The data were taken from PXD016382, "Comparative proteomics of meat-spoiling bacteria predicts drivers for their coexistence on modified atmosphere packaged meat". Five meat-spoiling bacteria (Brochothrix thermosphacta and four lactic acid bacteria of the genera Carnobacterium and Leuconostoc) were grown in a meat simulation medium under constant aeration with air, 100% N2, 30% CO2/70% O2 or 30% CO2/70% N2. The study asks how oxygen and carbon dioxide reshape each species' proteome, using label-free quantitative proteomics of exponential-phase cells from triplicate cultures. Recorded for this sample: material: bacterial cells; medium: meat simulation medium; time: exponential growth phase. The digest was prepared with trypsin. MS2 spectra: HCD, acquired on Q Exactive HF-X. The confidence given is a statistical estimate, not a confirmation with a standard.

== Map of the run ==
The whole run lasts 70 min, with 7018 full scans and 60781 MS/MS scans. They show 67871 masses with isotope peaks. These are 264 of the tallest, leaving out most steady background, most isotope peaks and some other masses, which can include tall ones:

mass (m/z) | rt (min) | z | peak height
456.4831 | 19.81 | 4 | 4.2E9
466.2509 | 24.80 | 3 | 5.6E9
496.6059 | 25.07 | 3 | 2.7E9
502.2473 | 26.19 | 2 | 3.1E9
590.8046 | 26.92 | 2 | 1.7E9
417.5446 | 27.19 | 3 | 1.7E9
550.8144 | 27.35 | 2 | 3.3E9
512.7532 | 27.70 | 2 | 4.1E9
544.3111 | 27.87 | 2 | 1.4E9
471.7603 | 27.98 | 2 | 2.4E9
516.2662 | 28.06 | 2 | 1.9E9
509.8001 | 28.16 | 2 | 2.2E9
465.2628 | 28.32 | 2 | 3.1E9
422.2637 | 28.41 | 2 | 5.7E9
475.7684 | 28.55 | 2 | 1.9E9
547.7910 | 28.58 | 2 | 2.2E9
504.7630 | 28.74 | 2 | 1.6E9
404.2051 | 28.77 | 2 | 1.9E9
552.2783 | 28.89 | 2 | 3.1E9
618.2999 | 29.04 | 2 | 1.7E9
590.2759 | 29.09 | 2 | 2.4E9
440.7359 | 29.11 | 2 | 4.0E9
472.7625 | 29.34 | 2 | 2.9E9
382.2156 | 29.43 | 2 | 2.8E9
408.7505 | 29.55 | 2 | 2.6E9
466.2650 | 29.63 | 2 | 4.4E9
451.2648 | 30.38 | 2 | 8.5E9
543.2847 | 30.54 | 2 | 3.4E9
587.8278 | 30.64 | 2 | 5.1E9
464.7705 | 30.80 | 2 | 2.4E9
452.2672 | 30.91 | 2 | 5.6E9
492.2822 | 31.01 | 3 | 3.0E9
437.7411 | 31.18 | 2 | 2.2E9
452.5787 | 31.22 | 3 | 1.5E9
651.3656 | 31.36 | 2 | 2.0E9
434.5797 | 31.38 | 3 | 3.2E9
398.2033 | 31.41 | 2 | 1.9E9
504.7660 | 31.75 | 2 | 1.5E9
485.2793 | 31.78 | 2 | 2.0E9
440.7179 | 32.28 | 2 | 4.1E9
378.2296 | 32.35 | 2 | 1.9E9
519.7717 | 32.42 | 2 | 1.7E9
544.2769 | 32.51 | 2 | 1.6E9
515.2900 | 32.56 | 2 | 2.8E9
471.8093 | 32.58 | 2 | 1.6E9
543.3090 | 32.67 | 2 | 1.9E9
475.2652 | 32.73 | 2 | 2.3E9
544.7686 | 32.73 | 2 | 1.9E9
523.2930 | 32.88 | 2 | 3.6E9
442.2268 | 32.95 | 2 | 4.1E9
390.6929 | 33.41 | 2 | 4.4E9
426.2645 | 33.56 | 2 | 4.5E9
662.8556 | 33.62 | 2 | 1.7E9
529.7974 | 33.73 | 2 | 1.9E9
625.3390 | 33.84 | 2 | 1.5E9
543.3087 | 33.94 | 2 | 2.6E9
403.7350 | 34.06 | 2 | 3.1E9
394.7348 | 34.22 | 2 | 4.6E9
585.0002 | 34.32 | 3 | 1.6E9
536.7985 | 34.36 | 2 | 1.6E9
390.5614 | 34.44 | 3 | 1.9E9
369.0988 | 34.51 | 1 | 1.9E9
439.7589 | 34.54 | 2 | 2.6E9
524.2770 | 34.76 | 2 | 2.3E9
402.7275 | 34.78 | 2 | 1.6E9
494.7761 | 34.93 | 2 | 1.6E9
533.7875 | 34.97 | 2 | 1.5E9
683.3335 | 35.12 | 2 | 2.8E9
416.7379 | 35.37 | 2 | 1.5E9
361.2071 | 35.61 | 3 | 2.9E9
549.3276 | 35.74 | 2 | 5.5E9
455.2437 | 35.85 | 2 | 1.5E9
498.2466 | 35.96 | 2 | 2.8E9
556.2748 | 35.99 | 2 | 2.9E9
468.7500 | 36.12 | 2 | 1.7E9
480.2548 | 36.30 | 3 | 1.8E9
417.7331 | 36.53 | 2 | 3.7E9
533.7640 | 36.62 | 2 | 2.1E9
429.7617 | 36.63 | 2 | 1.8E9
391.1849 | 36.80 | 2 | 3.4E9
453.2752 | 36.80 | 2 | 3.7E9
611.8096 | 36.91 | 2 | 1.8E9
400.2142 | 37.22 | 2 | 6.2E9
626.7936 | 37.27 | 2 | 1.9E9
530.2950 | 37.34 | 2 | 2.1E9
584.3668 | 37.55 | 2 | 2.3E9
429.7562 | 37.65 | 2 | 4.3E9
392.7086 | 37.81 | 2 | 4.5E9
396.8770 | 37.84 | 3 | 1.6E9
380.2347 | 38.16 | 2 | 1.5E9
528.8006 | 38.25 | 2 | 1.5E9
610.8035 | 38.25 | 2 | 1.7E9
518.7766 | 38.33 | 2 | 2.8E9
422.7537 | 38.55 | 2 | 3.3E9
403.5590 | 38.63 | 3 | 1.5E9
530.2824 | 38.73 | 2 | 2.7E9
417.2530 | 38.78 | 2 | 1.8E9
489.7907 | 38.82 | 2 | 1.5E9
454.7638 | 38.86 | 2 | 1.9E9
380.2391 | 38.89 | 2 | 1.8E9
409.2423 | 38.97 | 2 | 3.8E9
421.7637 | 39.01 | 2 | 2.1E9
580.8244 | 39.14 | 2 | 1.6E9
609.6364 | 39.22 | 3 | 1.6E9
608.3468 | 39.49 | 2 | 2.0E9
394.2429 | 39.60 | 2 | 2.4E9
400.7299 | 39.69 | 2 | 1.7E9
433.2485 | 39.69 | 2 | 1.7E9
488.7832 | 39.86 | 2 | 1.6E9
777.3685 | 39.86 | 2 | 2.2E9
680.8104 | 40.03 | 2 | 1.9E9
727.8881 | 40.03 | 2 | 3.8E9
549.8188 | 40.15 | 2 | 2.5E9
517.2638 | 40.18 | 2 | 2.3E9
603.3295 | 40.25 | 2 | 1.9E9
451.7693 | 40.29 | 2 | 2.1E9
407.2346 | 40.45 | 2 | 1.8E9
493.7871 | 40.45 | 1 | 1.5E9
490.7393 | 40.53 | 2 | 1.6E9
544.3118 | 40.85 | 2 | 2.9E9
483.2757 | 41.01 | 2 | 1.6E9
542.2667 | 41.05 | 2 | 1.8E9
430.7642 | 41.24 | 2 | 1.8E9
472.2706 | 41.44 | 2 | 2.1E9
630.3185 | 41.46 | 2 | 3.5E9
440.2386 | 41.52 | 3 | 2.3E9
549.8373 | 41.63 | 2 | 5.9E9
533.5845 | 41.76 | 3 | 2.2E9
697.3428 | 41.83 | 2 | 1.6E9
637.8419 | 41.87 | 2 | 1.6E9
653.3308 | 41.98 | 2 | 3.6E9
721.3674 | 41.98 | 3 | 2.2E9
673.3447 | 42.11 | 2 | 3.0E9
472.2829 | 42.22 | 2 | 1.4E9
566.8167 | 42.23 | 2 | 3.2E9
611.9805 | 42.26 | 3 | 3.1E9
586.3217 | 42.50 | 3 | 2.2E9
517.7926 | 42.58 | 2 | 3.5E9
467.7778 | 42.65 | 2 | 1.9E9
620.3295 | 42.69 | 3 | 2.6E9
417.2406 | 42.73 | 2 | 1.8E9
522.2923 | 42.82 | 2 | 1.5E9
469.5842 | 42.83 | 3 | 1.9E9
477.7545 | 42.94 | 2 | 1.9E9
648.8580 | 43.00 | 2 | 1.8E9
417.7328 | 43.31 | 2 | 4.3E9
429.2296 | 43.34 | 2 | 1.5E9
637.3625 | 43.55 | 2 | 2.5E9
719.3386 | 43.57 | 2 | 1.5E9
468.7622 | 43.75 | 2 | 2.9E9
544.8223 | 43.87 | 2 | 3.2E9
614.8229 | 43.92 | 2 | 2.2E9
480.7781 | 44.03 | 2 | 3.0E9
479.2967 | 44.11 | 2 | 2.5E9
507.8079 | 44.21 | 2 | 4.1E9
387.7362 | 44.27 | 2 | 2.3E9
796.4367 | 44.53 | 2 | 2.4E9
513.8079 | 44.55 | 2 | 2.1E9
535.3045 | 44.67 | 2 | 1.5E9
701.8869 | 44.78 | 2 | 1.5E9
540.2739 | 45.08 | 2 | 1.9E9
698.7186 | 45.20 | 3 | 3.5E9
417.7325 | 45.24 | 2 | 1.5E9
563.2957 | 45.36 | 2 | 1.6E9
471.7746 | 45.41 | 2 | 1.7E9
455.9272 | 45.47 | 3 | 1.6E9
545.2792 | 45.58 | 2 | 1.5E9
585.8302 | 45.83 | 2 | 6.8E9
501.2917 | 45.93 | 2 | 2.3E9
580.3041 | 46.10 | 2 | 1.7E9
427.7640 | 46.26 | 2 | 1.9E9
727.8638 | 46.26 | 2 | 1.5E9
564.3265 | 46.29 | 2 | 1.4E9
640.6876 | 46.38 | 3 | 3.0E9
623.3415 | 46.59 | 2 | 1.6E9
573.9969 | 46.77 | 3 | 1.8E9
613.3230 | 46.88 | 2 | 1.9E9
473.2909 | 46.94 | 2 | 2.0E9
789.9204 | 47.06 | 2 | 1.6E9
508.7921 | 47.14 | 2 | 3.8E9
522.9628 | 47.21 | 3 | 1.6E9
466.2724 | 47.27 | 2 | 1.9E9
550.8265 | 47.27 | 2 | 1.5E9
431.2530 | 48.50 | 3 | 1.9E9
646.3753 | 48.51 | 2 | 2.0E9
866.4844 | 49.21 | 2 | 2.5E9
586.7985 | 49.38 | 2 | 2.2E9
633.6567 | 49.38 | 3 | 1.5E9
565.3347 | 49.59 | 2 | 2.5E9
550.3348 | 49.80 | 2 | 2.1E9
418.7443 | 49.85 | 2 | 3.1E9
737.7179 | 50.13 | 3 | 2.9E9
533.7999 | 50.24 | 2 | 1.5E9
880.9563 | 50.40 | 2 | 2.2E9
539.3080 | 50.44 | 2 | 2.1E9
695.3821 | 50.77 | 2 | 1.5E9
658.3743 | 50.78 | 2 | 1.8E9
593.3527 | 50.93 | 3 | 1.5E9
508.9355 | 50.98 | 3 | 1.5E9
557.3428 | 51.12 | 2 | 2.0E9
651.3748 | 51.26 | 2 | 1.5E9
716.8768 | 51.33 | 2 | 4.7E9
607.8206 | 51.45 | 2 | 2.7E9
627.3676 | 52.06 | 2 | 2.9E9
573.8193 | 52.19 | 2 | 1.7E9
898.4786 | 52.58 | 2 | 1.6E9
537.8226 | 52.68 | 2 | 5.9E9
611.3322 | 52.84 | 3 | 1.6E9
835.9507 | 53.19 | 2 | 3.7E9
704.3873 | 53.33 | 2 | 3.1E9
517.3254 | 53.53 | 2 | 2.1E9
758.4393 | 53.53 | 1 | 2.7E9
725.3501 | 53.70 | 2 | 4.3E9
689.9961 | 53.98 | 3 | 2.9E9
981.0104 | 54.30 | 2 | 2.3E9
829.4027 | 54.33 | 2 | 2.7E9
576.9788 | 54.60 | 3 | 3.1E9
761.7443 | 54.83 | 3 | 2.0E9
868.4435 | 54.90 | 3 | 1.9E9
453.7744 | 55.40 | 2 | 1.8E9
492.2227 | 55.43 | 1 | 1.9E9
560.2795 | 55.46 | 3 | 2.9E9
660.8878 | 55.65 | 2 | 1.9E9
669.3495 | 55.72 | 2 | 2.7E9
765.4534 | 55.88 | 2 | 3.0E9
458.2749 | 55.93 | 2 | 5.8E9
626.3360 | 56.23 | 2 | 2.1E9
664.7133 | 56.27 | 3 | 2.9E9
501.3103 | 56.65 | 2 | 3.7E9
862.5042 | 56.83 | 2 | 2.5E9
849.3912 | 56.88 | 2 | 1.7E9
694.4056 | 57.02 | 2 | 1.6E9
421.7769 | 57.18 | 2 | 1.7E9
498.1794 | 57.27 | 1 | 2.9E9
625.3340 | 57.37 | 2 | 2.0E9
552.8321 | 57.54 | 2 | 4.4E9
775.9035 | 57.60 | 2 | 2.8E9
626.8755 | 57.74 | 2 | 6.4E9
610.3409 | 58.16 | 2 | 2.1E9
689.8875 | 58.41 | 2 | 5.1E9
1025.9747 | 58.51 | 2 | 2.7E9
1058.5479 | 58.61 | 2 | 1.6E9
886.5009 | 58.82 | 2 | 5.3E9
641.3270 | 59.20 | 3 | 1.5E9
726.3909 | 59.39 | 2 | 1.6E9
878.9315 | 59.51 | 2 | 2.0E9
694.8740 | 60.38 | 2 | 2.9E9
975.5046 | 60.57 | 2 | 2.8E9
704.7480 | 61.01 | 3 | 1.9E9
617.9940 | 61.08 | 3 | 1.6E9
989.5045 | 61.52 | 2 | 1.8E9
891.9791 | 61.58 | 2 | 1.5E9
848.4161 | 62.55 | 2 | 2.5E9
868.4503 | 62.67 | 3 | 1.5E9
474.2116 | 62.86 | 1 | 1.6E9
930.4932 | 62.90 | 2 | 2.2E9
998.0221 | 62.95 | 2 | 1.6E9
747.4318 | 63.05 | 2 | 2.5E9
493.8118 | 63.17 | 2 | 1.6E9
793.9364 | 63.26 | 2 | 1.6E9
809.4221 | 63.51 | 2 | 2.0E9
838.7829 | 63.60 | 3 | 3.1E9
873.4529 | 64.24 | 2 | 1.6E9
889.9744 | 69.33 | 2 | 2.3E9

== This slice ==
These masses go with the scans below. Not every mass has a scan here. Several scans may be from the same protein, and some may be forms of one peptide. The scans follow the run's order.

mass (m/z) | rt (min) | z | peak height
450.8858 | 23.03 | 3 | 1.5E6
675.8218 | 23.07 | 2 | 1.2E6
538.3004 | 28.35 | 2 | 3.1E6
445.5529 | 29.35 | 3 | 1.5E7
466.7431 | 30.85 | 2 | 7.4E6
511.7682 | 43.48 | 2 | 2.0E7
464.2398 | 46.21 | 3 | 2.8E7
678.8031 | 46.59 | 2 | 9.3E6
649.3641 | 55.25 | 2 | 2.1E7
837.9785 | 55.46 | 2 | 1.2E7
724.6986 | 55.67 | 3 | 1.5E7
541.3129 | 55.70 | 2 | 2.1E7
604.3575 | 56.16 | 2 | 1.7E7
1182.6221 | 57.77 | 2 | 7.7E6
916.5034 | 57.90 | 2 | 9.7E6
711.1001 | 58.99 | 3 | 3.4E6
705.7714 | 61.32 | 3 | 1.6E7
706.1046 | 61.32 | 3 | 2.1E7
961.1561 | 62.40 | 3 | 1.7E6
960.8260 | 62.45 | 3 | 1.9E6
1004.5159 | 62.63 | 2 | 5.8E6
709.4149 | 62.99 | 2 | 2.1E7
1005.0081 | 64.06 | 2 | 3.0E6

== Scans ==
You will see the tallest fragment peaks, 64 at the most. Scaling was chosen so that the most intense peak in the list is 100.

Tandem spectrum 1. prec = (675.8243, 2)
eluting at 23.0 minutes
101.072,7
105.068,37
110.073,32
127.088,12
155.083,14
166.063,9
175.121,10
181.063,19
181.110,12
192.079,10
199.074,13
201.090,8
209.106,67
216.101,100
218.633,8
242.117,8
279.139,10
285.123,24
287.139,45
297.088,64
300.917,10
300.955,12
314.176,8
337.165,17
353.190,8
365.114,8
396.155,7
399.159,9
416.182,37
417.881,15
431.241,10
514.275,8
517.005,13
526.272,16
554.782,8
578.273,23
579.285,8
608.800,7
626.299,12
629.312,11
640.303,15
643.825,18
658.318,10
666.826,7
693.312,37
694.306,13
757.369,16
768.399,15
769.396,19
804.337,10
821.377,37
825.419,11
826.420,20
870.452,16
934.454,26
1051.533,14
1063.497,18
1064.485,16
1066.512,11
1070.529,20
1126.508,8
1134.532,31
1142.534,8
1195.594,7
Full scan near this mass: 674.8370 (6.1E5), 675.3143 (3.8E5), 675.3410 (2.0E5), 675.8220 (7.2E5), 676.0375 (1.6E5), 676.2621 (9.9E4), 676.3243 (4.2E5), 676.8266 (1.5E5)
Suggested sequence: AHQQLM[Oxidation]GGVQHE (90%)
From: 2-succinyl-5-enolpyruvyl-6-hydroxy-3-cyclohexene-1-carboxylate synthase (menD, A0AB35FZZ4)
Annotation: 101.072 = immonium Q, 110.073 = immonium H, 181.110 = a2, 209.106 = b2, 285.123 = y2, 337.165 = b3, 396.155 = y3-NH3, 626.299 = y6, 640.303 = y11++, 643.825 = precursor-CH4SO++, 666.826 = precursor-H2O++, 821.377 = b8-H2O, 1066.512 = b10, 1142.534 = y10

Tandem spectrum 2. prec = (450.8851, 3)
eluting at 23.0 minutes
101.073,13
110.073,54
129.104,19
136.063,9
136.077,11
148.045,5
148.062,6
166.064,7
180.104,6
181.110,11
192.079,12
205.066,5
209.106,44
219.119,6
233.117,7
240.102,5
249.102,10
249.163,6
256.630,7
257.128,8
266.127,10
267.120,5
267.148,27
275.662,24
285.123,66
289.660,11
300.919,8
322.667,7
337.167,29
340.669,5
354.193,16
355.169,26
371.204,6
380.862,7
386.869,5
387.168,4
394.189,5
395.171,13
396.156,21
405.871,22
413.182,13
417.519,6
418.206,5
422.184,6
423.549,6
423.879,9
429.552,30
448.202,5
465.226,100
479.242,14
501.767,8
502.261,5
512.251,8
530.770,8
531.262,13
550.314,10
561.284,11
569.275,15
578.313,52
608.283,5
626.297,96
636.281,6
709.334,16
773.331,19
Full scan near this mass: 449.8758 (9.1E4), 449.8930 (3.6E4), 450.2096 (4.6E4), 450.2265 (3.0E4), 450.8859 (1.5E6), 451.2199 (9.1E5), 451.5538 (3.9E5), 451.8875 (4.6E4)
Same neutral mass as scan 1, at another charge and at about the same time. Recurring here: that scan's b2, b3, y2 and y6.
Suggested sequence: AHQQLM[Oxidation]GGVQHE (99%)
From: 2-succinyl-5-enolpyruvyl-6-hydroxy-3-cyclohexene-1-carboxylate synthase (menD, A0AB35FZZ4)
Annotation: 101.073 = immonium Q, 110.073 = immonium H, 148.062 = y1, 181.110 = a2, 205.066 = int M[Oxidation]G, 209.106 = b2, 233.117 = b4++, 256.630 = y4++, 257.128 = int QQ, 266.127 = int HQ, 285.123 = y2, 289.660 = b5++, 337.167 = b3, 355.169 = y7-CH4SO++, 387.168 = y7++, 394.189 = int HQQ, 395.171 = y3-H2O, 396.156 = y3-NH3, 413.182 = y3, 429.552 = precursor-CH4SO+++, 448.202 = b4-NH3, 465.226 = b4, 512.251 = y4, 550.314 = a5, 561.284 = b5-NH3, 569.275 = y5, 578.313 = b5, 608.283 = y6-H2O, 626.297 = y6, 709.334 = y7-CH4SO, 773.331 = y7

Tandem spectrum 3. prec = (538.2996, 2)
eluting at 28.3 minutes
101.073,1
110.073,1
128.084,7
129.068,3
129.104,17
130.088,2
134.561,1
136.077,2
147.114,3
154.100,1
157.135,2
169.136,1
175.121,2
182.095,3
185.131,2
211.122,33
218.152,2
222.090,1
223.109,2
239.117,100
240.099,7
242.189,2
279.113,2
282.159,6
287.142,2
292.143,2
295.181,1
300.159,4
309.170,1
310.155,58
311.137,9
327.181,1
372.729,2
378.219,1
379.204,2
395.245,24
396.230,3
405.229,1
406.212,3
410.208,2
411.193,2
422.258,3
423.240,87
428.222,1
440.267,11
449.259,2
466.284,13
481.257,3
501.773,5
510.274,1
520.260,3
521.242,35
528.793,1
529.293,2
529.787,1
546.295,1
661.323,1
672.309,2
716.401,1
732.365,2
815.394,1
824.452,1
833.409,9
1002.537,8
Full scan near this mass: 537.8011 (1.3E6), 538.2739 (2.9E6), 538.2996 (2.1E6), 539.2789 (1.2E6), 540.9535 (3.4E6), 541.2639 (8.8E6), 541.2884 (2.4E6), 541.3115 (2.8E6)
Suggested sequence: IKTADELER at M+1 (90%)
From: 2-succinyl-5-enolpyruvyl-6-hydroxy-3-cyclohexene-1-carboxylate synthase (menD, A0AB35FZZ4)
Annotation: 175.121 = y1, 242.189 = b2, 287.142 = y2-NH3, 481.257 = y8++, 528.793 = precursor-H2O++, 529.293 = precursor-H2O++ isotope, 546.295 = y4, 661.323 = y5, 732.365 = y6, 815.394 = y7-H2O, 833.409 = y7

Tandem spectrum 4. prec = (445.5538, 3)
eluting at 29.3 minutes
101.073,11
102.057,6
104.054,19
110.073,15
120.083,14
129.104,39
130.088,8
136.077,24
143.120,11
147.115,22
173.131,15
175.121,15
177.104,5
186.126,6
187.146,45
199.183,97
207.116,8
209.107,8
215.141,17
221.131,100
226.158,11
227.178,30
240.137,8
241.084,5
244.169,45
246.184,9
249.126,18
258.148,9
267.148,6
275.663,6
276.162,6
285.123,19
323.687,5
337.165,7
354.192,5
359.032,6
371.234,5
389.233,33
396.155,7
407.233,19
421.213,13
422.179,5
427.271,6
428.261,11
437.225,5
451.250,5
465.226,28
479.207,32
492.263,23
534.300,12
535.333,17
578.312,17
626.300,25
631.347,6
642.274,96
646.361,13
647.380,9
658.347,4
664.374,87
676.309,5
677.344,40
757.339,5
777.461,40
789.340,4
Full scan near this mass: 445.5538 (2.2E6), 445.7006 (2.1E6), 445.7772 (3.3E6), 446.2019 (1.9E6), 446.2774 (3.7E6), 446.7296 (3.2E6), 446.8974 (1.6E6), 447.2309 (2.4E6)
Compared with scan 2, the neutral mass is about 15.99 Da lighter. Shared peaks include scan 2's b2, b3, b4, b5, y2 and y6. Shifted by that mass: that scan's y7 to 757.339.
Suggested sequence: AHQQLMGGVQHE (90%)
From: 2-succinyl-5-enolpyruvyl-6-hydroxy-3-cyclohexene-1-carboxylate synthase (menD, A0AB35FZZ4)
Annotation: 101.073 = immonium Q, 102.057 = immonium E, 104.054 = immonium M, 110.073 = immonium H, 209.107 = b2, 285.123 = y2, 337.165 = b3, 396.155 = y3-NH3, 465.226 = b4, 578.312 = b5, 626.300 = y6, 757.339 = y7
Likely co-fragmented peptide: LLEKYPK [z=2] - 147.115 = y1, 227.178 = b2, 244.169 = y2, 407.233 = y3, 535.333 = y4, 647.380 = b5, 664.374 = y5, 777.461 = y6

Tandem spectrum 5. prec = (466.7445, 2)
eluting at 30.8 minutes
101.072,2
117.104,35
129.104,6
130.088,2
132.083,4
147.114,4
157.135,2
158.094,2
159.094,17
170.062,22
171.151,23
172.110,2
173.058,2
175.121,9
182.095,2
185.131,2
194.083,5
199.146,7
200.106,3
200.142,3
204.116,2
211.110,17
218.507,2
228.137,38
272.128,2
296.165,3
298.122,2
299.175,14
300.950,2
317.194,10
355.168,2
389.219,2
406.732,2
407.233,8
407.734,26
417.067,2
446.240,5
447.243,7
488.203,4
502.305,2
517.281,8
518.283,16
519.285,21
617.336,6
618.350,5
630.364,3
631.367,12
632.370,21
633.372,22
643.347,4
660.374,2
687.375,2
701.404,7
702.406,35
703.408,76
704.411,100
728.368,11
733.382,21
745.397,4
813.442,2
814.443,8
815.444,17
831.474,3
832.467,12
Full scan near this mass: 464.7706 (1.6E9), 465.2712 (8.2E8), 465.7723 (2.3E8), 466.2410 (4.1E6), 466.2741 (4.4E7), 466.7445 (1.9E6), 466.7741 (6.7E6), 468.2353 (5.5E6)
Suggested sequence: WQDLNQK at M+1 (90%)
From: 2-succinyl-5-enolpyruvyl-6-hydroxy-3-cyclohexene-1-carboxylate synthase (menD, A0AB35FZZ4)
Annotation: 101.072 = immonium Q, 129.104 = y1-H2O, 130.088 = y1-NH3, 147.114 = y1, 159.094 = immonium W, 298.122 = b2-NH3, 389.219 = y3, 502.305 = y4, 617.336 = y5, 728.368 = y6-NH3, 745.397 = y6

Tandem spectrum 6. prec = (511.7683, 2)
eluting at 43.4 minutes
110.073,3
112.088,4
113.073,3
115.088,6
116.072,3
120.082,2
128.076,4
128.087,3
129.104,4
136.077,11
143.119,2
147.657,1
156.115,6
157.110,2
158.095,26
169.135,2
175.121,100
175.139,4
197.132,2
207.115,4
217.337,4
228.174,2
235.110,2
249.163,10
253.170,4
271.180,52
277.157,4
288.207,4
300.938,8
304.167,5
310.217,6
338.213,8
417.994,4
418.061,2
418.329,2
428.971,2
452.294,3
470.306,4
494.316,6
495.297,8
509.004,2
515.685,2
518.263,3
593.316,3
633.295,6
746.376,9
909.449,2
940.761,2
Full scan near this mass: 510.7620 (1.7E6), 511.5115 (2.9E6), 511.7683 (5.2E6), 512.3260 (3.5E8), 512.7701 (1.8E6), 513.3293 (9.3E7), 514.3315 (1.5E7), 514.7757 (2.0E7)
Suggested sequence: LYIDVDER (90%)
From: 2-succinyl-5-enolpyruvyl-6-hydroxy-3-cyclohexene-1-carboxylate synthase (menD, A0AB35FZZ4)
Annotation: 112.088 = immonium R-NH3, 136.077 = immonium Y, 157.110 = y1-H2O, 158.095 = y1-NH3, 175.121 = y1, 249.163 = a2, 277.157 = b2, 304.167 = y2, 518.263 = y4, 633.295 = y5, 746.376 = y6, 909.449 = y7

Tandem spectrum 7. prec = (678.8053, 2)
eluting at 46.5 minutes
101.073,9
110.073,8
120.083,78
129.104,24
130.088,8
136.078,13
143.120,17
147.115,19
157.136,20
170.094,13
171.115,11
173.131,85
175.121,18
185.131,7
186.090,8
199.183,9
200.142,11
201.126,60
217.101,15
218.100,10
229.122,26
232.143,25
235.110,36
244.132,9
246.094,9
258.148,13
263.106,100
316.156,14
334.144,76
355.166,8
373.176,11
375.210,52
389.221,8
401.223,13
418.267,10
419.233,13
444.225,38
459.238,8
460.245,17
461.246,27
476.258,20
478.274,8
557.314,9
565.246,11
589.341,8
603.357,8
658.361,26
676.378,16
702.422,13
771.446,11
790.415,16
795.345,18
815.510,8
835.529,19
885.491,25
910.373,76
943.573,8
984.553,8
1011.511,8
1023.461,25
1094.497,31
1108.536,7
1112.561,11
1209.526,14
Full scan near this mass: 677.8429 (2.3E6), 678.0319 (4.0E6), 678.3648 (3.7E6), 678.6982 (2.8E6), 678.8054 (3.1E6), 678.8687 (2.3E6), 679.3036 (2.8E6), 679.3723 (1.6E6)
Suggested sequence: FDAIDDSMSPMK (99%)
From: 2-succinyl-5-enolpyruvyl-6-hydroxy-3-cyclohexene-1-carboxylate synthase (menD, A0AB35FZZ4)
Annotation: 120.083 = immonium F, 129.104 = y1-H2O, 130.088 = y1-NH3, 147.115 = y1, 157.136 = int AI-CO, 185.131 = int AI, 235.110 = a2, 263.106 = b2, 334.144 = b3, 375.210 = y3, 795.345 = y7, 910.373 = y8, 1023.461 = y9, 1094.497 = y10, 1209.526 = y11
Likely co-fragmented peptide: DIGQQIVLAGSAGK [z=2] - 229.122 = b2, 419.233 = y5, 603.357 = y7, 702.422 = y8, 815.510 = y9, 943.573 = y10

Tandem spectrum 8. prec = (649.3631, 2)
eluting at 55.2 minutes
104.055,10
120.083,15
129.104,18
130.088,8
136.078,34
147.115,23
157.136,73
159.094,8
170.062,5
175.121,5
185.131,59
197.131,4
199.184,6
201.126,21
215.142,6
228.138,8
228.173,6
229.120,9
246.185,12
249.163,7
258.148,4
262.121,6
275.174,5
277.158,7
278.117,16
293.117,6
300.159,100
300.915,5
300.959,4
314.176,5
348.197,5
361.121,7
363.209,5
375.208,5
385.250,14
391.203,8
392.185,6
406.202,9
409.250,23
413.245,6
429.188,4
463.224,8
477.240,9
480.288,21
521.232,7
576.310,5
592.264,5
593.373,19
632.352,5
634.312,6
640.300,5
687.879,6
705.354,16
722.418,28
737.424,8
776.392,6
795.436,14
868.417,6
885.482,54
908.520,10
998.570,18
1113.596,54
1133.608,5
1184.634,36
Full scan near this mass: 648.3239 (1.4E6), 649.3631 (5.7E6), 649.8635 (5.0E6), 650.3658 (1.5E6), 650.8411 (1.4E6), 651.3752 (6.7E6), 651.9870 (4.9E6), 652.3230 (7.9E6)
Suggested sequence: IADLYELAYVK (99%)
From: 2-succinyl-5-enolpyruvyl-6-hydroxy-3-cyclohexene-1-carboxylate synthase (menD, A0AB35FZZ4)
Annotation: 129.104 = y1-H2O, 130.088 = y1-NH3, 136.078 = immonium Y, 147.115 = y1, 157.136 = a2, 185.131 = b2, 201.126 = int DL-CO, 228.173 = y2-H2O, 229.120 = int DL, 246.185 = y2, 249.163 = int LY-CO, 277.158 = int LY, 293.117 = int YE, 300.159 = b3, 314.176 = int ELA, 348.197 = int LAY, 385.250 = a4, 392.185 = int DLY, 406.202 = int LYE, 409.250 = y3, 413.245 = b4, 463.224 = int ADLY, 477.240 = int YELA, 480.288 = y4, 521.232 = int DLYE, 576.310 = b5, 593.373 = y5, 705.354 = b6, 722.418 = y6, 885.482 = y7, 998.570 = y8, 1113.596 = y9, 1133.608 = b10-H2O, 1184.634 = y10
Likely co-fragmented peptide: GGYLLGEYLVSK [z=2] - 278.117 = b3, 391.203 = b4, 795.436 = y7, 908.520 = y8

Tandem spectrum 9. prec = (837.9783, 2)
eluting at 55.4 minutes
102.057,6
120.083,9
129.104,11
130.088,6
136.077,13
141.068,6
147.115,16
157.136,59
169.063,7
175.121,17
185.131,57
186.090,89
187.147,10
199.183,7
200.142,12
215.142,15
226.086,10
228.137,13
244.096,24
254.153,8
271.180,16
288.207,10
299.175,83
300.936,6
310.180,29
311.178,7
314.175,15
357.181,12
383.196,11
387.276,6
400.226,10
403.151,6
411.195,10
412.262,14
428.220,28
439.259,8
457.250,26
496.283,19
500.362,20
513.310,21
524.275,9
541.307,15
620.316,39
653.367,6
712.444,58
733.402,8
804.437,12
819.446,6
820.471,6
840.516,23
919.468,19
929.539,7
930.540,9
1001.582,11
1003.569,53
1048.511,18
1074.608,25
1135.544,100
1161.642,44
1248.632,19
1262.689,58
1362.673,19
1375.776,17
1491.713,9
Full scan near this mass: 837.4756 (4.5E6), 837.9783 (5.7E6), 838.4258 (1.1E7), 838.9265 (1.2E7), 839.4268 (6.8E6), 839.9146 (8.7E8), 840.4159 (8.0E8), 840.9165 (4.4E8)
Suggested sequence: ANILTSAYQPDLVIR at M+1 (99%)
From: 2-succinyl-5-enolpyruvyl-6-hydroxy-3-cyclohexene-1-carboxylate synthase (menD, A0AB35FZZ4)
Annotation: 136.077 = immonium Y, 169.063 = b2-NH3, 175.121 = y1, 186.090 = b2, 187.147 = int LT-CO, 200.142 = int NI-CO, 215.142 = int LT, 228.137 = int NI, 271.180 = a3, 288.207 = y2, 299.175 = b3, 387.276 = y3, 412.262 = b4, 496.283 = b5-NH3, 500.362 = y4, 513.310 = b5, 653.367 = b7-H2O, 712.444 = y6, 1003.569 = y8, 1074.608 = y9, 1161.642 = y10, 1262.689 = y11, 1375.776 = y12

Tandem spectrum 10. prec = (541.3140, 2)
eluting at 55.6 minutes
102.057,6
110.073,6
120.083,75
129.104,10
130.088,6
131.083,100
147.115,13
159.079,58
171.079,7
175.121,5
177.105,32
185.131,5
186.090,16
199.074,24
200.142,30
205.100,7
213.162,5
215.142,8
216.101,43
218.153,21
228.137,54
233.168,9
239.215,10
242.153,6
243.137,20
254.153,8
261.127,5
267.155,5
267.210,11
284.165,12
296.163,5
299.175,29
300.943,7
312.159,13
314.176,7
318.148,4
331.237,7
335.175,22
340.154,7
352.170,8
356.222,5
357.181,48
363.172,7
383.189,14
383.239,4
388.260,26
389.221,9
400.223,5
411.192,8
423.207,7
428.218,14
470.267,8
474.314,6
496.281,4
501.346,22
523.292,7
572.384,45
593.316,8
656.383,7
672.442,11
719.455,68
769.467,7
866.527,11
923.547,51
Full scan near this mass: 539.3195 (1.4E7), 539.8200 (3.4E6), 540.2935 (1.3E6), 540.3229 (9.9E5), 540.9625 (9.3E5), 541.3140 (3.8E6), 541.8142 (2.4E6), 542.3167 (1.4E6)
Suggested sequence: SAGFFALGIAK (99%)
From: 2-succinyl-5-enolpyruvyl-6-hydroxy-3-cyclohexene-1-carboxylate synthase (menD, A0AB35FZZ4)
Annotation: 120.083 = immonium F, 129.104 = y1-H2O, 130.088 = y1-NH3, 131.083 = a2, 147.115 = y1, 159.079 = b2, 177.105 = int GF-CO, 185.131 = int AL, 200.142 = y2-H2O, 205.100 = int GF, 216.101 = b3, 218.153 = y2, 242.153 = int ALG, 331.237 = y3, 335.175 = a4, 352.170 = int GFF, 363.172 = b4, 388.260 = y4, 389.221 = int FALG, 423.207 = int AGFF, 501.346 = y5, 572.384 = y6, 719.455 = y7, 866.527 = y8, 923.547 = y9

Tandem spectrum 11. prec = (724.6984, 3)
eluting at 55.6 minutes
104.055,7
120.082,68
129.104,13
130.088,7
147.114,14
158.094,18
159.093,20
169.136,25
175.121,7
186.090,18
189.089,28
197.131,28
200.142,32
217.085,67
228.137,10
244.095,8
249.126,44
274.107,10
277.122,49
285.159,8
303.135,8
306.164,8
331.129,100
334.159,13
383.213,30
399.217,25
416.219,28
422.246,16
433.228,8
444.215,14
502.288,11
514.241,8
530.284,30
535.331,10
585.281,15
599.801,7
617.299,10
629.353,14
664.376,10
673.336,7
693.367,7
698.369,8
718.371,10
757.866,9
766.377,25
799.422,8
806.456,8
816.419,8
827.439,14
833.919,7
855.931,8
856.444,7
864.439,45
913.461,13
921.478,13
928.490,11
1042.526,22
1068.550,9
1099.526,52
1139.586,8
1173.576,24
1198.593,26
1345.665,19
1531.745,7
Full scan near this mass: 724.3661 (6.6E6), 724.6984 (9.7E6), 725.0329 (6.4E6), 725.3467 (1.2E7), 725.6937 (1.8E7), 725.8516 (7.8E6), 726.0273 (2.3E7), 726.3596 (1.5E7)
Suggested sequence: SENIPVWFVGENTLADHSR at M+1 (99%)
From: 2-succinyl-5-enolpyruvyl-6-hydroxy-3-cyclohexene-1-carboxylate synthase (menD, A0AB35FZZ4)
Annotation: 120.082 = immonium F, 158.094 = y1-NH3, 159.093 = immonium W, 169.136 = int PV-CO, 175.121 = y1, 189.089 = a2, 197.131 = int PV, 200.142 = int NI-CO, 217.085 = b2, 228.137 = int NI, 244.095 = int EN, 303.135 = a3, 306.164 = int WF-CO, 331.129 = b3, 334.159 = int WF, 383.213 = int PVW, 399.217 = y3, 416.219 = a4, 433.228 = int VWF, 444.215 = b4, 514.241 = y4, 530.284 = int PVWF, 585.281 = y5, 599.801 = y11++, 629.353 = int PVWFV, 673.336 = y12++, 698.369 = y6, 757.866 = y13-NH3++, 766.377 = y13++, 799.422 = y7, 855.931 = y15-NH3++, 864.439 = y15++, 913.461 = y8, 1042.526 = y18++, 1099.526 = y10, 1198.593 = y11, 1345.665 = y12, 1531.745 = y13

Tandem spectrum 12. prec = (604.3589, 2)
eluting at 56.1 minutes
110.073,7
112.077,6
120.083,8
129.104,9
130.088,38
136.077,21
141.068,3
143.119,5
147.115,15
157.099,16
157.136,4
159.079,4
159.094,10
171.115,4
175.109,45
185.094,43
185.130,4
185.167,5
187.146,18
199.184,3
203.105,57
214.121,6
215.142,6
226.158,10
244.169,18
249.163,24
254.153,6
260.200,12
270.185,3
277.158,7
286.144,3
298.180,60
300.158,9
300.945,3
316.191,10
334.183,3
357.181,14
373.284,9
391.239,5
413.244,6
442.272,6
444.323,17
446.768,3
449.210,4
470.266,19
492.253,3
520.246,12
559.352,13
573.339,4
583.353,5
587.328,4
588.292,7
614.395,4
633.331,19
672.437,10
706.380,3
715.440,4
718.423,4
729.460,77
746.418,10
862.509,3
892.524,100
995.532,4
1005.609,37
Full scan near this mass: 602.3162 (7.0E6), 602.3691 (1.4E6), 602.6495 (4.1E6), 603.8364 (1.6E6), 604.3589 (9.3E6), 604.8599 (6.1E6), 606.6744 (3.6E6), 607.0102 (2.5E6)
Suggested sequence: TTIYGIDALIK (99%)
From: 2-succinyl-5-enolpyruvyl-6-hydroxy-3-cyclohexene-1-carboxylate synthase (menD, A0AB35FZZ4)
Annotation: 129.104 = y1-H2O, 130.088 = y1-NH3, 136.077 = immonium Y, 143.119 = int GI-CO, 147.115 = y1, 157.136 = int AL-CO, 171.115 = int GI, 175.109 = a2, 185.094 = b2-H2O, 185.130 = int AL, 187.146 = int TI-CO, 203.105 = b2, 215.142 = int TI, 249.163 = int IY-CO, 260.200 = y2, 277.158 = int IY, 286.144 = int GID, 298.180 = b3-H2O, 300.158 = int IDA, 316.191 = b3, 334.183 = int IYG, 357.181 = int GIDA, 373.284 = y3, 413.244 = int IDAL, 444.323 = y4, 446.768 = y8++, 449.210 = int YGID, 559.352 = y5, 672.437 = y6, 729.460 = y7, 892.524 = y8, 1005.609 = y9

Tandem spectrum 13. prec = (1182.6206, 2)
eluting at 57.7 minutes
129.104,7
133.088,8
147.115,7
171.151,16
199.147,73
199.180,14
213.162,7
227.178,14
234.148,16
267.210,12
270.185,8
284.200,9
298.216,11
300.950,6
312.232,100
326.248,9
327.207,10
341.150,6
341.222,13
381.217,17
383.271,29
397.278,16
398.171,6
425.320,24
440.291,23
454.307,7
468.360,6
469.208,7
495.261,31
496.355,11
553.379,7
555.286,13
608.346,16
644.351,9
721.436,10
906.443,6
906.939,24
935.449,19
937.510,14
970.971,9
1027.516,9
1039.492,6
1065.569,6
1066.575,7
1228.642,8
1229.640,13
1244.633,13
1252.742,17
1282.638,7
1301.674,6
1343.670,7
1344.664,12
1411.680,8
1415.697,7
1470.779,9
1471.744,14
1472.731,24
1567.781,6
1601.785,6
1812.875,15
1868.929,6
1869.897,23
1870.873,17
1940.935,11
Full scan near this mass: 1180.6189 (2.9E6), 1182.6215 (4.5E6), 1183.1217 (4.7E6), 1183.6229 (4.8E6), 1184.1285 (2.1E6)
Suggested sequence: VVIIAGPNEGADYQSELLNFSK (99%)
From: 2-succinyl-5-enolpyruvyl-6-hydroxy-3-cyclohexene-1-carboxylate synthase (menD, A0AB35FZZ4)
Annotation: 129.104 = y1-H2O, 147.115 = y1, 171.151 = a2, 199.147 = b2, 213.162 = int VI, 227.178 = int II, 234.148 = y2, 298.216 = int IIA, 312.232 = b3, 326.248 = int VII, 341.150 = int PNE, 341.222 = int LLN, 381.217 = y3, 398.171 = int GPNE, 425.320 = b4, 468.360 = a5, 469.208 = int PNEGA, 495.261 = y4, 496.355 = b5, 553.379 = b6, 608.346 = y5, 721.436 = y6, 906.443 = y16++, 937.510 = y8, 1065.569 = y9, 1066.575 = y9 isotope, 1228.642 = y10, 1282.638 = b13-NH3, 1343.670 = y11, 1471.744 = y13

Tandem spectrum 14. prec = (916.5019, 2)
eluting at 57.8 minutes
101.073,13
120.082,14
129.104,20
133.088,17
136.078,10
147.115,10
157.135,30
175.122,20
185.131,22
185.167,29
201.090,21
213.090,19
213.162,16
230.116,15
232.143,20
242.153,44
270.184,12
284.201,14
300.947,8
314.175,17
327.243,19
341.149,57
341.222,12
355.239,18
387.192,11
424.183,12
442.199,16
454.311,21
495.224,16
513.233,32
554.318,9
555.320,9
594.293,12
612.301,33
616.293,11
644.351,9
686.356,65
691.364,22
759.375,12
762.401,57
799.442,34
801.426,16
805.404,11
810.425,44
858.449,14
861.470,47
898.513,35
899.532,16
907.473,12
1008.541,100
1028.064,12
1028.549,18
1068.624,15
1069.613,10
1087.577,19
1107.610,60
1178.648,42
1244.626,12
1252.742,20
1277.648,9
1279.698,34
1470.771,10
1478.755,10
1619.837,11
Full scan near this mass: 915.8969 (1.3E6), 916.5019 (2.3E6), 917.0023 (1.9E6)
Suggested sequence: VLPDQTAVFVANSMAIR (99%)
From: 2-succinyl-5-enolpyruvyl-6-hydroxy-3-cyclohexene-1-carboxylate synthase (menD, A0AB35FZZ4)
Annotation: 101.073 = immonium Q, 120.082 = immonium F, 175.122 = y1, 185.167 = a2, 213.162 = b2, 341.149 = int PDQ, 442.199 = int PDQT, 513.233 = int PDQTA, 612.301 = int PDQTAV, 691.364 = y6, 762.401 = y7, 810.425 = y15++, 858.449 = y16-NH3++, 861.470 = y8, 1008.541 = y9, 1107.610 = y10, 1178.648 = y11, 1279.698 = y12, 1619.837 = y15

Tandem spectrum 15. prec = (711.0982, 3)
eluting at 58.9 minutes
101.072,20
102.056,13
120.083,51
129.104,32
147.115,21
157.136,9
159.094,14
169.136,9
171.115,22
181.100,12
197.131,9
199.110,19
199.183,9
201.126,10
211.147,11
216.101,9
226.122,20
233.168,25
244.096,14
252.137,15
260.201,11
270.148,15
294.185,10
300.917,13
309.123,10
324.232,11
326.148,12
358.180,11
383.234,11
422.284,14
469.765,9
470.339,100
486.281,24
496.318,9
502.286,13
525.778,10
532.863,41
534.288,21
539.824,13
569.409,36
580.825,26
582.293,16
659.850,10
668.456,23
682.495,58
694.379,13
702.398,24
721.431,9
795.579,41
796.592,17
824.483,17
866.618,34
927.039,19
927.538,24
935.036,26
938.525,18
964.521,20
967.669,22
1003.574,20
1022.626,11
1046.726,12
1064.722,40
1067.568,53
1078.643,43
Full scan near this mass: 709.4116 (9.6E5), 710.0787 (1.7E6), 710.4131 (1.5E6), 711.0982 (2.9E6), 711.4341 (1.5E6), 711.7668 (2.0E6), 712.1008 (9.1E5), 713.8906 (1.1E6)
Suggested sequence: KPLM[Oxidation]PQLNEPTAIIVPLLK (99%)
From: 2-succinyl-5-enolpyruvyl-6-hydroxy-3-cyclohexene-1-carboxylate synthase (menD, A0AB35FZZ4)
Annotation: 101.072 = immonium Q, 102.056 = immonium E, 129.104 = y1-H2O, 147.115 = y1, 169.136 = int VP-CO, 171.115 = int PT-CO, 181.100 = int PT-H2O, 197.131 = int VP, 199.110 = int PT, 211.147 = int PL, 216.101 = int NE-CO, 226.122 = int PQ, 244.096 = int NE, 252.137 = int PTA-H2O, 260.201 = y2, 270.148 = int PTA, 324.232 = int PLL, 383.234 = int PTAI, 422.284 = b4-CH4SO, 469.765 = b8++, 470.339 = y4, 486.281 = b4, 496.318 = int PTAII, 525.778 = b9-NH3++, 532.863 = y10++, 534.288 = b9++, 569.409 = y5, 582.293 = int PQLNE, 659.850 = b12-H2O++, 682.495 = y6, 795.579 = y7, 824.483 = b7, 866.618 = y8, 927.538 = b17-H2O++, 938.525 = b8, 967.669 = y9, 1003.574 = b9-CH4SO, 1064.722 = y10, 1067.568 = b9

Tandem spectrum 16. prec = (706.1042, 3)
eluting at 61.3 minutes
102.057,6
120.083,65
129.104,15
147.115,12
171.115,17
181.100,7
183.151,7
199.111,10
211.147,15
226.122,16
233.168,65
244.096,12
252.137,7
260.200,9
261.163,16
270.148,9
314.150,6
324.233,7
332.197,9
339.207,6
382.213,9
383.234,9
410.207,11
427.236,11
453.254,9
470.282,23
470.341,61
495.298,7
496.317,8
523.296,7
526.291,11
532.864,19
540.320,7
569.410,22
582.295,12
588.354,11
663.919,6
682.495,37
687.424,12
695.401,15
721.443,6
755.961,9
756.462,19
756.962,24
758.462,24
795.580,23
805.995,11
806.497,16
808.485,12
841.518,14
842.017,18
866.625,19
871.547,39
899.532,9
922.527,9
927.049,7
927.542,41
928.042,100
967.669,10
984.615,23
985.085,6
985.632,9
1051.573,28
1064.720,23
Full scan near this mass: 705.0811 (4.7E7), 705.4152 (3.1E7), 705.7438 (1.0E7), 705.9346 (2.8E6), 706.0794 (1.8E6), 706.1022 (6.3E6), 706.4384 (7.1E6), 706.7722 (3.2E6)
Suggested sequence: KPLMPQLNEPTAIIVPLLK at M+1 (99%)
From: 2-succinyl-5-enolpyruvyl-6-hydroxy-3-cyclohexene-1-carboxylate synthase (menD, A0AB35FZZ4)
Annotation: 102.057 = immonium E, 129.104 = y1-H2O, 147.115 = y1, 252.137 = int PTA-H2O, 260.200 = y2, 270.148 = int PTA, 324.233 = int PLL, 339.207 = int PQL, 383.234 = int PTAI, 453.254 = b4-NH3, 470.282 = b4, 470.341 = y4, 496.317 = int PTAII, 526.291 = b9++, 532.864 = y10++, 569.410 = y5, 582.295 = int PQLNE, 682.495 = y6, 695.401 = b6, 795.580 = y7, 808.485 = b7, 866.625 = y8, 922.527 = b8, 967.669 = y9, 985.085 = b18++, 1051.573 = b9, 1064.720 = y10

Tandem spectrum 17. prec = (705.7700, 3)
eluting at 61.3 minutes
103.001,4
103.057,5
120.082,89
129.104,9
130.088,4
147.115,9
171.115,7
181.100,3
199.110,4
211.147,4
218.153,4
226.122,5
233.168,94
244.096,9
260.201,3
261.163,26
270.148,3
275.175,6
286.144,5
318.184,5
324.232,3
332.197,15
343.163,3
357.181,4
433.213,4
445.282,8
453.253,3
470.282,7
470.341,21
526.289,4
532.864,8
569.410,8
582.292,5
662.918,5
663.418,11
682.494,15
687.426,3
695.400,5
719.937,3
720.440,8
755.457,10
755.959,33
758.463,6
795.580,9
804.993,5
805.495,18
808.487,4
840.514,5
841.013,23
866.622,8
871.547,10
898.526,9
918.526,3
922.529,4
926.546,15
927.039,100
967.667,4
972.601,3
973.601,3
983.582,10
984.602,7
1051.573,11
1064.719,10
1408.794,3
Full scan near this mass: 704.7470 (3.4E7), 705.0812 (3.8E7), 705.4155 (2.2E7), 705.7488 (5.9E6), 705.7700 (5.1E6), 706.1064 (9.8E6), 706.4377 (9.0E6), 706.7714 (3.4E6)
Relative to scan 15, this peptide measures about 15.98 Da lighter. Recurring here: scan 15's y4, y5, y6, y7, y8, y9, y10 and y10++. Moved by the same mass, divided by the ion's charge: that scan's b7 to 808.487, b8 to 922.529, b9 to 1051.573, b9++ to 526.289.
Suggested sequence: KPLMPQLNEPTAIIVPLLK (99%)
From: 2-succinyl-5-enolpyruvyl-6-hydroxy-3-cyclohexene-1-carboxylate synthase (menD, A0AB35FZZ4)
Annotation: 129.104 = y1-H2O, 130.088 = y1-NH3, 147.115 = y1, 260.201 = y2, 470.282 = b4, 470.341 = y4, 526.289 = b9++, 532.864 = y10++, 569.410 = y5, 682.494 = y6, 695.400 = b6, 795.580 = y7, 808.487 = b7, 866.622 = y8, 922.529 = b8, 967.667 = y9, 1051.573 = b9, 1064.719 = y10
Likely co-fragmented peptide: FLGDAVANPVRPFVAIIGGAK [z=3] - 218.153 = y2, 261.163 = b2, 275.175 = y3, 318.184 = b3, 332.197 = y4, 433.213 = b4, 445.282 = y5, 972.601 = y10

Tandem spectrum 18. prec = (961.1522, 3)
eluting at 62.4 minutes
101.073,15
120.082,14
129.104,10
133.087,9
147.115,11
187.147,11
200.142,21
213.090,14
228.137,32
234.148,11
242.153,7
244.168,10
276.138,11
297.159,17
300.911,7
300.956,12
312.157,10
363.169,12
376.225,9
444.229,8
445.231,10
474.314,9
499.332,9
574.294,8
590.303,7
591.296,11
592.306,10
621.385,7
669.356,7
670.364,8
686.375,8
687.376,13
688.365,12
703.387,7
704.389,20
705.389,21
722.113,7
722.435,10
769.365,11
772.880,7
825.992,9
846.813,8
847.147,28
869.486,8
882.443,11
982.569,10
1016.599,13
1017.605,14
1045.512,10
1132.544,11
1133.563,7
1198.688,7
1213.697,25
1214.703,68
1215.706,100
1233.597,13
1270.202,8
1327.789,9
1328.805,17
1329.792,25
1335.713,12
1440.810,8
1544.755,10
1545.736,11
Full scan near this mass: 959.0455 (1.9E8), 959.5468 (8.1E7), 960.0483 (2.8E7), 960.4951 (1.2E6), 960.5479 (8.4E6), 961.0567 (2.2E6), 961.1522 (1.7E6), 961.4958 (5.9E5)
Suggested sequence: KFVVFTLQDEQPDVTSYIDFMTQK at M+2 (80%)
From: 2-succinyl-5-enolpyruvyl-6-hydroxy-3-cyclohexene-1-carboxylate synthase (menD, A0AB35FZZ4), if the peptide is right
Annotation: 101.073 = immonium Q, 120.082 = immonium F, 129.104 = y1-H2O, 147.115 = y1, 376.225 = y3, 474.314 = b4, 621.385 = b5, 722.435 = b6, 769.365 = y6, 772.880 = y13++, 882.443 = y7, 1045.512 = y8, 1132.544 = y9, 1233.597 = y10, 1335.713 = b11, 1544.755 = y13

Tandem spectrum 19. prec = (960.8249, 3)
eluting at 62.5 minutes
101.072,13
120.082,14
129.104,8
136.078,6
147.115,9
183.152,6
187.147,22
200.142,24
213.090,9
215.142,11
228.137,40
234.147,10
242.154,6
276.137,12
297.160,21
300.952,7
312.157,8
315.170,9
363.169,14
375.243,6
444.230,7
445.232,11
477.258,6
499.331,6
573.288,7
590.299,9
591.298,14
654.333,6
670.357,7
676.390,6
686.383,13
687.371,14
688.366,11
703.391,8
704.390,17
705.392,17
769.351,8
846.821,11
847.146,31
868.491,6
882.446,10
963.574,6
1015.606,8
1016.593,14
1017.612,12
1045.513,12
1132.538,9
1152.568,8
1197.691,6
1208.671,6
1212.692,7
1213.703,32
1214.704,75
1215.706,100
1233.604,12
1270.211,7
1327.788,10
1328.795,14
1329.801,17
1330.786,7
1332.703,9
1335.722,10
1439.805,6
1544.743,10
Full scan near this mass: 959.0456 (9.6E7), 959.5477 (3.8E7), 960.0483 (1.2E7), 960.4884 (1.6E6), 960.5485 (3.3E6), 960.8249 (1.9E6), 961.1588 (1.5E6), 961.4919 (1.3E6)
Suggested sequence: KFVVFTLQDEQPDVTSYIDFMTQK at M+1 (90%)
From: 2-succinyl-5-enolpyruvyl-6-hydroxy-3-cyclohexene-1-carboxylate synthase (menD, A0AB35FZZ4)
Annotation: 101.072 = immonium Q, 120.082 = immonium F, 129.104 = y1-H2O, 136.078 = immonium Y, 147.115 = y1, 375.243 = b3, 654.333 = y5, 769.351 = y6, 882.446 = y7, 963.574 = b8, 1045.513 = y8, 1132.538 = y9, 1233.604 = y10, 1335.722 = b11, 1544.743 = y13

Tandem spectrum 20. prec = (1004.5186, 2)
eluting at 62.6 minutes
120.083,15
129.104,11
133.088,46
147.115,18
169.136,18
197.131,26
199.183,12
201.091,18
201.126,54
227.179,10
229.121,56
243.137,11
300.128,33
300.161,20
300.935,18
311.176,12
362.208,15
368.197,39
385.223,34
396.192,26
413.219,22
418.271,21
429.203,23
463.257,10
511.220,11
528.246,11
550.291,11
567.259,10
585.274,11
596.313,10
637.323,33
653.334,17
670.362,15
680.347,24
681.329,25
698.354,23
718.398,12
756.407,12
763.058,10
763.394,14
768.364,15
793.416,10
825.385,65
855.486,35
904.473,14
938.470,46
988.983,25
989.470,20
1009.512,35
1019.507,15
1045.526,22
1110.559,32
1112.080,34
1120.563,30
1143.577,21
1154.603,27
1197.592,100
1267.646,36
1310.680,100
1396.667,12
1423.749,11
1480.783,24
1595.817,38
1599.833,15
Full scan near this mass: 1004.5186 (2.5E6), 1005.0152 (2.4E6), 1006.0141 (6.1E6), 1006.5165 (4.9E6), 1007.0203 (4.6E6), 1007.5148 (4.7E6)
Suggested sequence: GANGIDGIISTALGMSSTSQK (99%)
From: 2-succinyl-5-enolpyruvyl-6-hydroxy-3-cyclohexene-1-carboxylate synthase (menD, A0AB35FZZ4)
Annotation: 129.104 = y1-H2O, 147.115 = y1, 199.183 = int II-CO, 201.126 = int IS, 227.179 = int II, 229.121 = int ID, 362.208 = y3, 385.223 = a5, 396.192 = b5-NH3, 413.219 = b5, 463.257 = y4, 511.220 = b6-NH3, 528.246 = b6, 550.291 = y5, 567.259 = b7-H2O, 585.274 = b7, 637.323 = y6, 670.362 = a8, 680.347 = b8-H2O, 681.329 = b8-NH3, 698.354 = b8, 768.364 = y7, 825.385 = y8, 938.470 = y9, 1009.512 = y10, 1110.559 = y11, 1197.592 = y12, 1310.680 = y13, 1423.749 = y14, 1480.783 = y15, 1595.817 = y16

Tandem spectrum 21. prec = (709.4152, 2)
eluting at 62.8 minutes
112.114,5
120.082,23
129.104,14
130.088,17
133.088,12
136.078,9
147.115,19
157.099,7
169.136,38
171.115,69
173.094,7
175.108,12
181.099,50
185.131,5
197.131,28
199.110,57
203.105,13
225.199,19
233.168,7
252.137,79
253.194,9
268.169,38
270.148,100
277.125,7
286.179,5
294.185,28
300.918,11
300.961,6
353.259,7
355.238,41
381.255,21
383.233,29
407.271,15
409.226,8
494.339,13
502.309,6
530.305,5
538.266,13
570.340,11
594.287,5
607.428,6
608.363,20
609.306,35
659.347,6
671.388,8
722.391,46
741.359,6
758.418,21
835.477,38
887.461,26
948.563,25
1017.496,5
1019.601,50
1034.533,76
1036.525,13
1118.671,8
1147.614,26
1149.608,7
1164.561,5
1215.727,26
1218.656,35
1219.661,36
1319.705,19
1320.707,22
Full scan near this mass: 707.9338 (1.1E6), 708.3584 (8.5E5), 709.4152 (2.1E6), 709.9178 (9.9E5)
Suggested sequence: TTPVALLLAEYAR (99%)
From: 2-succinyl-5-enolpyruvyl-6-hydroxy-3-cyclohexene-1-carboxylate synthase (menD, A0AB35FZZ4)
Annotation: 136.078 = immonium Y, 175.108 = a2, 203.105 = b2, 268.169 = int PVA, 381.255 = int PVAL, 409.226 = y3, 494.339 = int PVALL, 538.266 = y4, 607.428 = int PVALLL, 608.363 = y11++, 609.306 = y5, 722.391 = y6, 835.477 = y7, 948.563 = y8, 1019.601 = y9, 1118.671 = y10, 1215.727 = y11

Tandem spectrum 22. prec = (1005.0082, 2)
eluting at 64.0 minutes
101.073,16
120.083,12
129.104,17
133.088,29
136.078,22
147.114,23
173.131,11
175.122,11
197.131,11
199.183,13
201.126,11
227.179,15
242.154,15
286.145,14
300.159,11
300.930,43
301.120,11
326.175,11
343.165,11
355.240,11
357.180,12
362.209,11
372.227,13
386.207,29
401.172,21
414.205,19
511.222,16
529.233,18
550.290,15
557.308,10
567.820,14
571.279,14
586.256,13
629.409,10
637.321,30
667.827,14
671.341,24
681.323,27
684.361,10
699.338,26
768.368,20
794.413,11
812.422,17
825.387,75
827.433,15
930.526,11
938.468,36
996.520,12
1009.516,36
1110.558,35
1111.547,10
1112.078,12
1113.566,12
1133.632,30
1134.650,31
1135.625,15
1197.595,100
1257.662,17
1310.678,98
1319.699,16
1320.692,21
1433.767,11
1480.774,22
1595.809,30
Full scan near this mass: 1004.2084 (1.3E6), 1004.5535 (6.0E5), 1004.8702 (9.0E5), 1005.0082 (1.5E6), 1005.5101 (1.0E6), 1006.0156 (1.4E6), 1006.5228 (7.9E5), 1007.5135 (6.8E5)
Compared with scan 20, the neutral mass is about 0.98 Da heavier. The peaks in common include scan 20's y8, y9, y10, y11, y12, y13, y15 and y16. Moved by the same mass: scan 20's b5 to 414.205, b6 to 529.233, b7 to 586.256, b8 to 699.338.
Suggested sequence: GAN[Deamidated]GIDGIISTALGMSSTSQK (95%)
From: 2-succinyl-5-enolpyruvyl-6-hydroxy-3-cyclohexene-1-carboxylate synthase (menD, A0AB35FZZ4)
Annotation: 101.073 = a2, 129.104 = y1-H2O, 147.114 = y1, 173.131 = int IS-CO, 199.183 = int II-CO, 201.126 = int IS, 227.179 = int II, 242.154 = int ALG, 286.145 = int N[Deamidated]GI, 301.120 = b4, 343.165 = int GIDG, 357.180 = int AN[Deamidated]GI, 362.209 = y3, 386.207 = a5, 401.172 = int N[Deamidated]GID, 414.205 = b5, 511.222 = b6-H2O, 529.233 = b6, 550.290 = y5, 586.256 = b7, 637.321 = y6, 671.341 = a8, 681.323 = b8-H2O, 699.338 = b8, 768.368 = y7, 794.413 = b9-H2O, 812.422 = b9, 825.387 = y8, 938.468 = y9, 1009.516 = y10, 1110.558 = y11, 1197.595 = y12, 1310.678 = y13, 1480.774 = y15, 1595.809 = y16

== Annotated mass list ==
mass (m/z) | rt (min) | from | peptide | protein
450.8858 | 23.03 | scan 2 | AHQQLM[Oxidation]GGVQHE | menD
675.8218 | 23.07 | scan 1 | AHQQLM[Oxidation]GGVQHE | menD
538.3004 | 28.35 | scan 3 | IKTADELER at M+1 | menD
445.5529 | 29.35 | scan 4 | AHQQLMGGVQHE | menD
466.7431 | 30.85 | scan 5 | WQDLNQK at M+1 | menD
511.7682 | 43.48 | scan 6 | LYIDVDER | menD
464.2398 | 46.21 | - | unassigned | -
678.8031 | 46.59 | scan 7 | FDAIDDSMSPMK | menD
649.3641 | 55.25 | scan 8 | IADLYELAYVK | menD
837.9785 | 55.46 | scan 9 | ANILTSAYQPDLVIR at M+1 | menD
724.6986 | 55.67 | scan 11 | SENIPVWFVGENTLADHSR at M+1 | menD
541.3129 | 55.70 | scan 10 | SAGFFALGIAK | menD
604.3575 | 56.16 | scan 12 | TTIYGIDALIK | menD
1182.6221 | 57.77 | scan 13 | VVIIAGPNEGADYQSELLNFSK | menD
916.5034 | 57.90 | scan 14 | VLPDQTAVFVANSMAIR | menD
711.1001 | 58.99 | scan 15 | KPLM[Oxidation]PQLNEPTAIIVPLLK | menD
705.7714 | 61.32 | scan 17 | KPLMPQLNEPTAIIVPLLK | menD
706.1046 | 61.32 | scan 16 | KPLMPQLNEPTAIIVPLLK at M+1 | menD
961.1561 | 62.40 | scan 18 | KFVVFTLQDEQPDVTSYIDFMTQK at M+2 (uncertain) | menD, if the peptide is right
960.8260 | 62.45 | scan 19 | KFVVFTLQDEQPDVTSYIDFMTQK at M+1 | menD
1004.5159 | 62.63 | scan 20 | GANGIDGIISTALGMSSTSQK | menD
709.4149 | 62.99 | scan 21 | TTPVALLLAEYAR | menD
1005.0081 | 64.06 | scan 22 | GAN[Deamidated]GIDGIISTALGMSSTSQK | menD

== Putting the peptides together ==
- Scans 1, 2, 3, 4, 5, 6, 7, 8, 9, 10, 11, 12, 13, 14, 15, 16, 17, 19, 20, 21 and 22: 16 peptides of 2-succinyl-5-enolpyruvyl-6-hydroxy-3-cyclohexene-1-carboxylate synthase (menD, A0AB35FZZ4). These scans cover residues 33-45, 52-70, 135-158, 179-209, 215-236, 254-279, 295-313, 342-348, 365-381, 400-420, 488-507 and 531-542 of its 542 residues. Scan 18 may belong here too.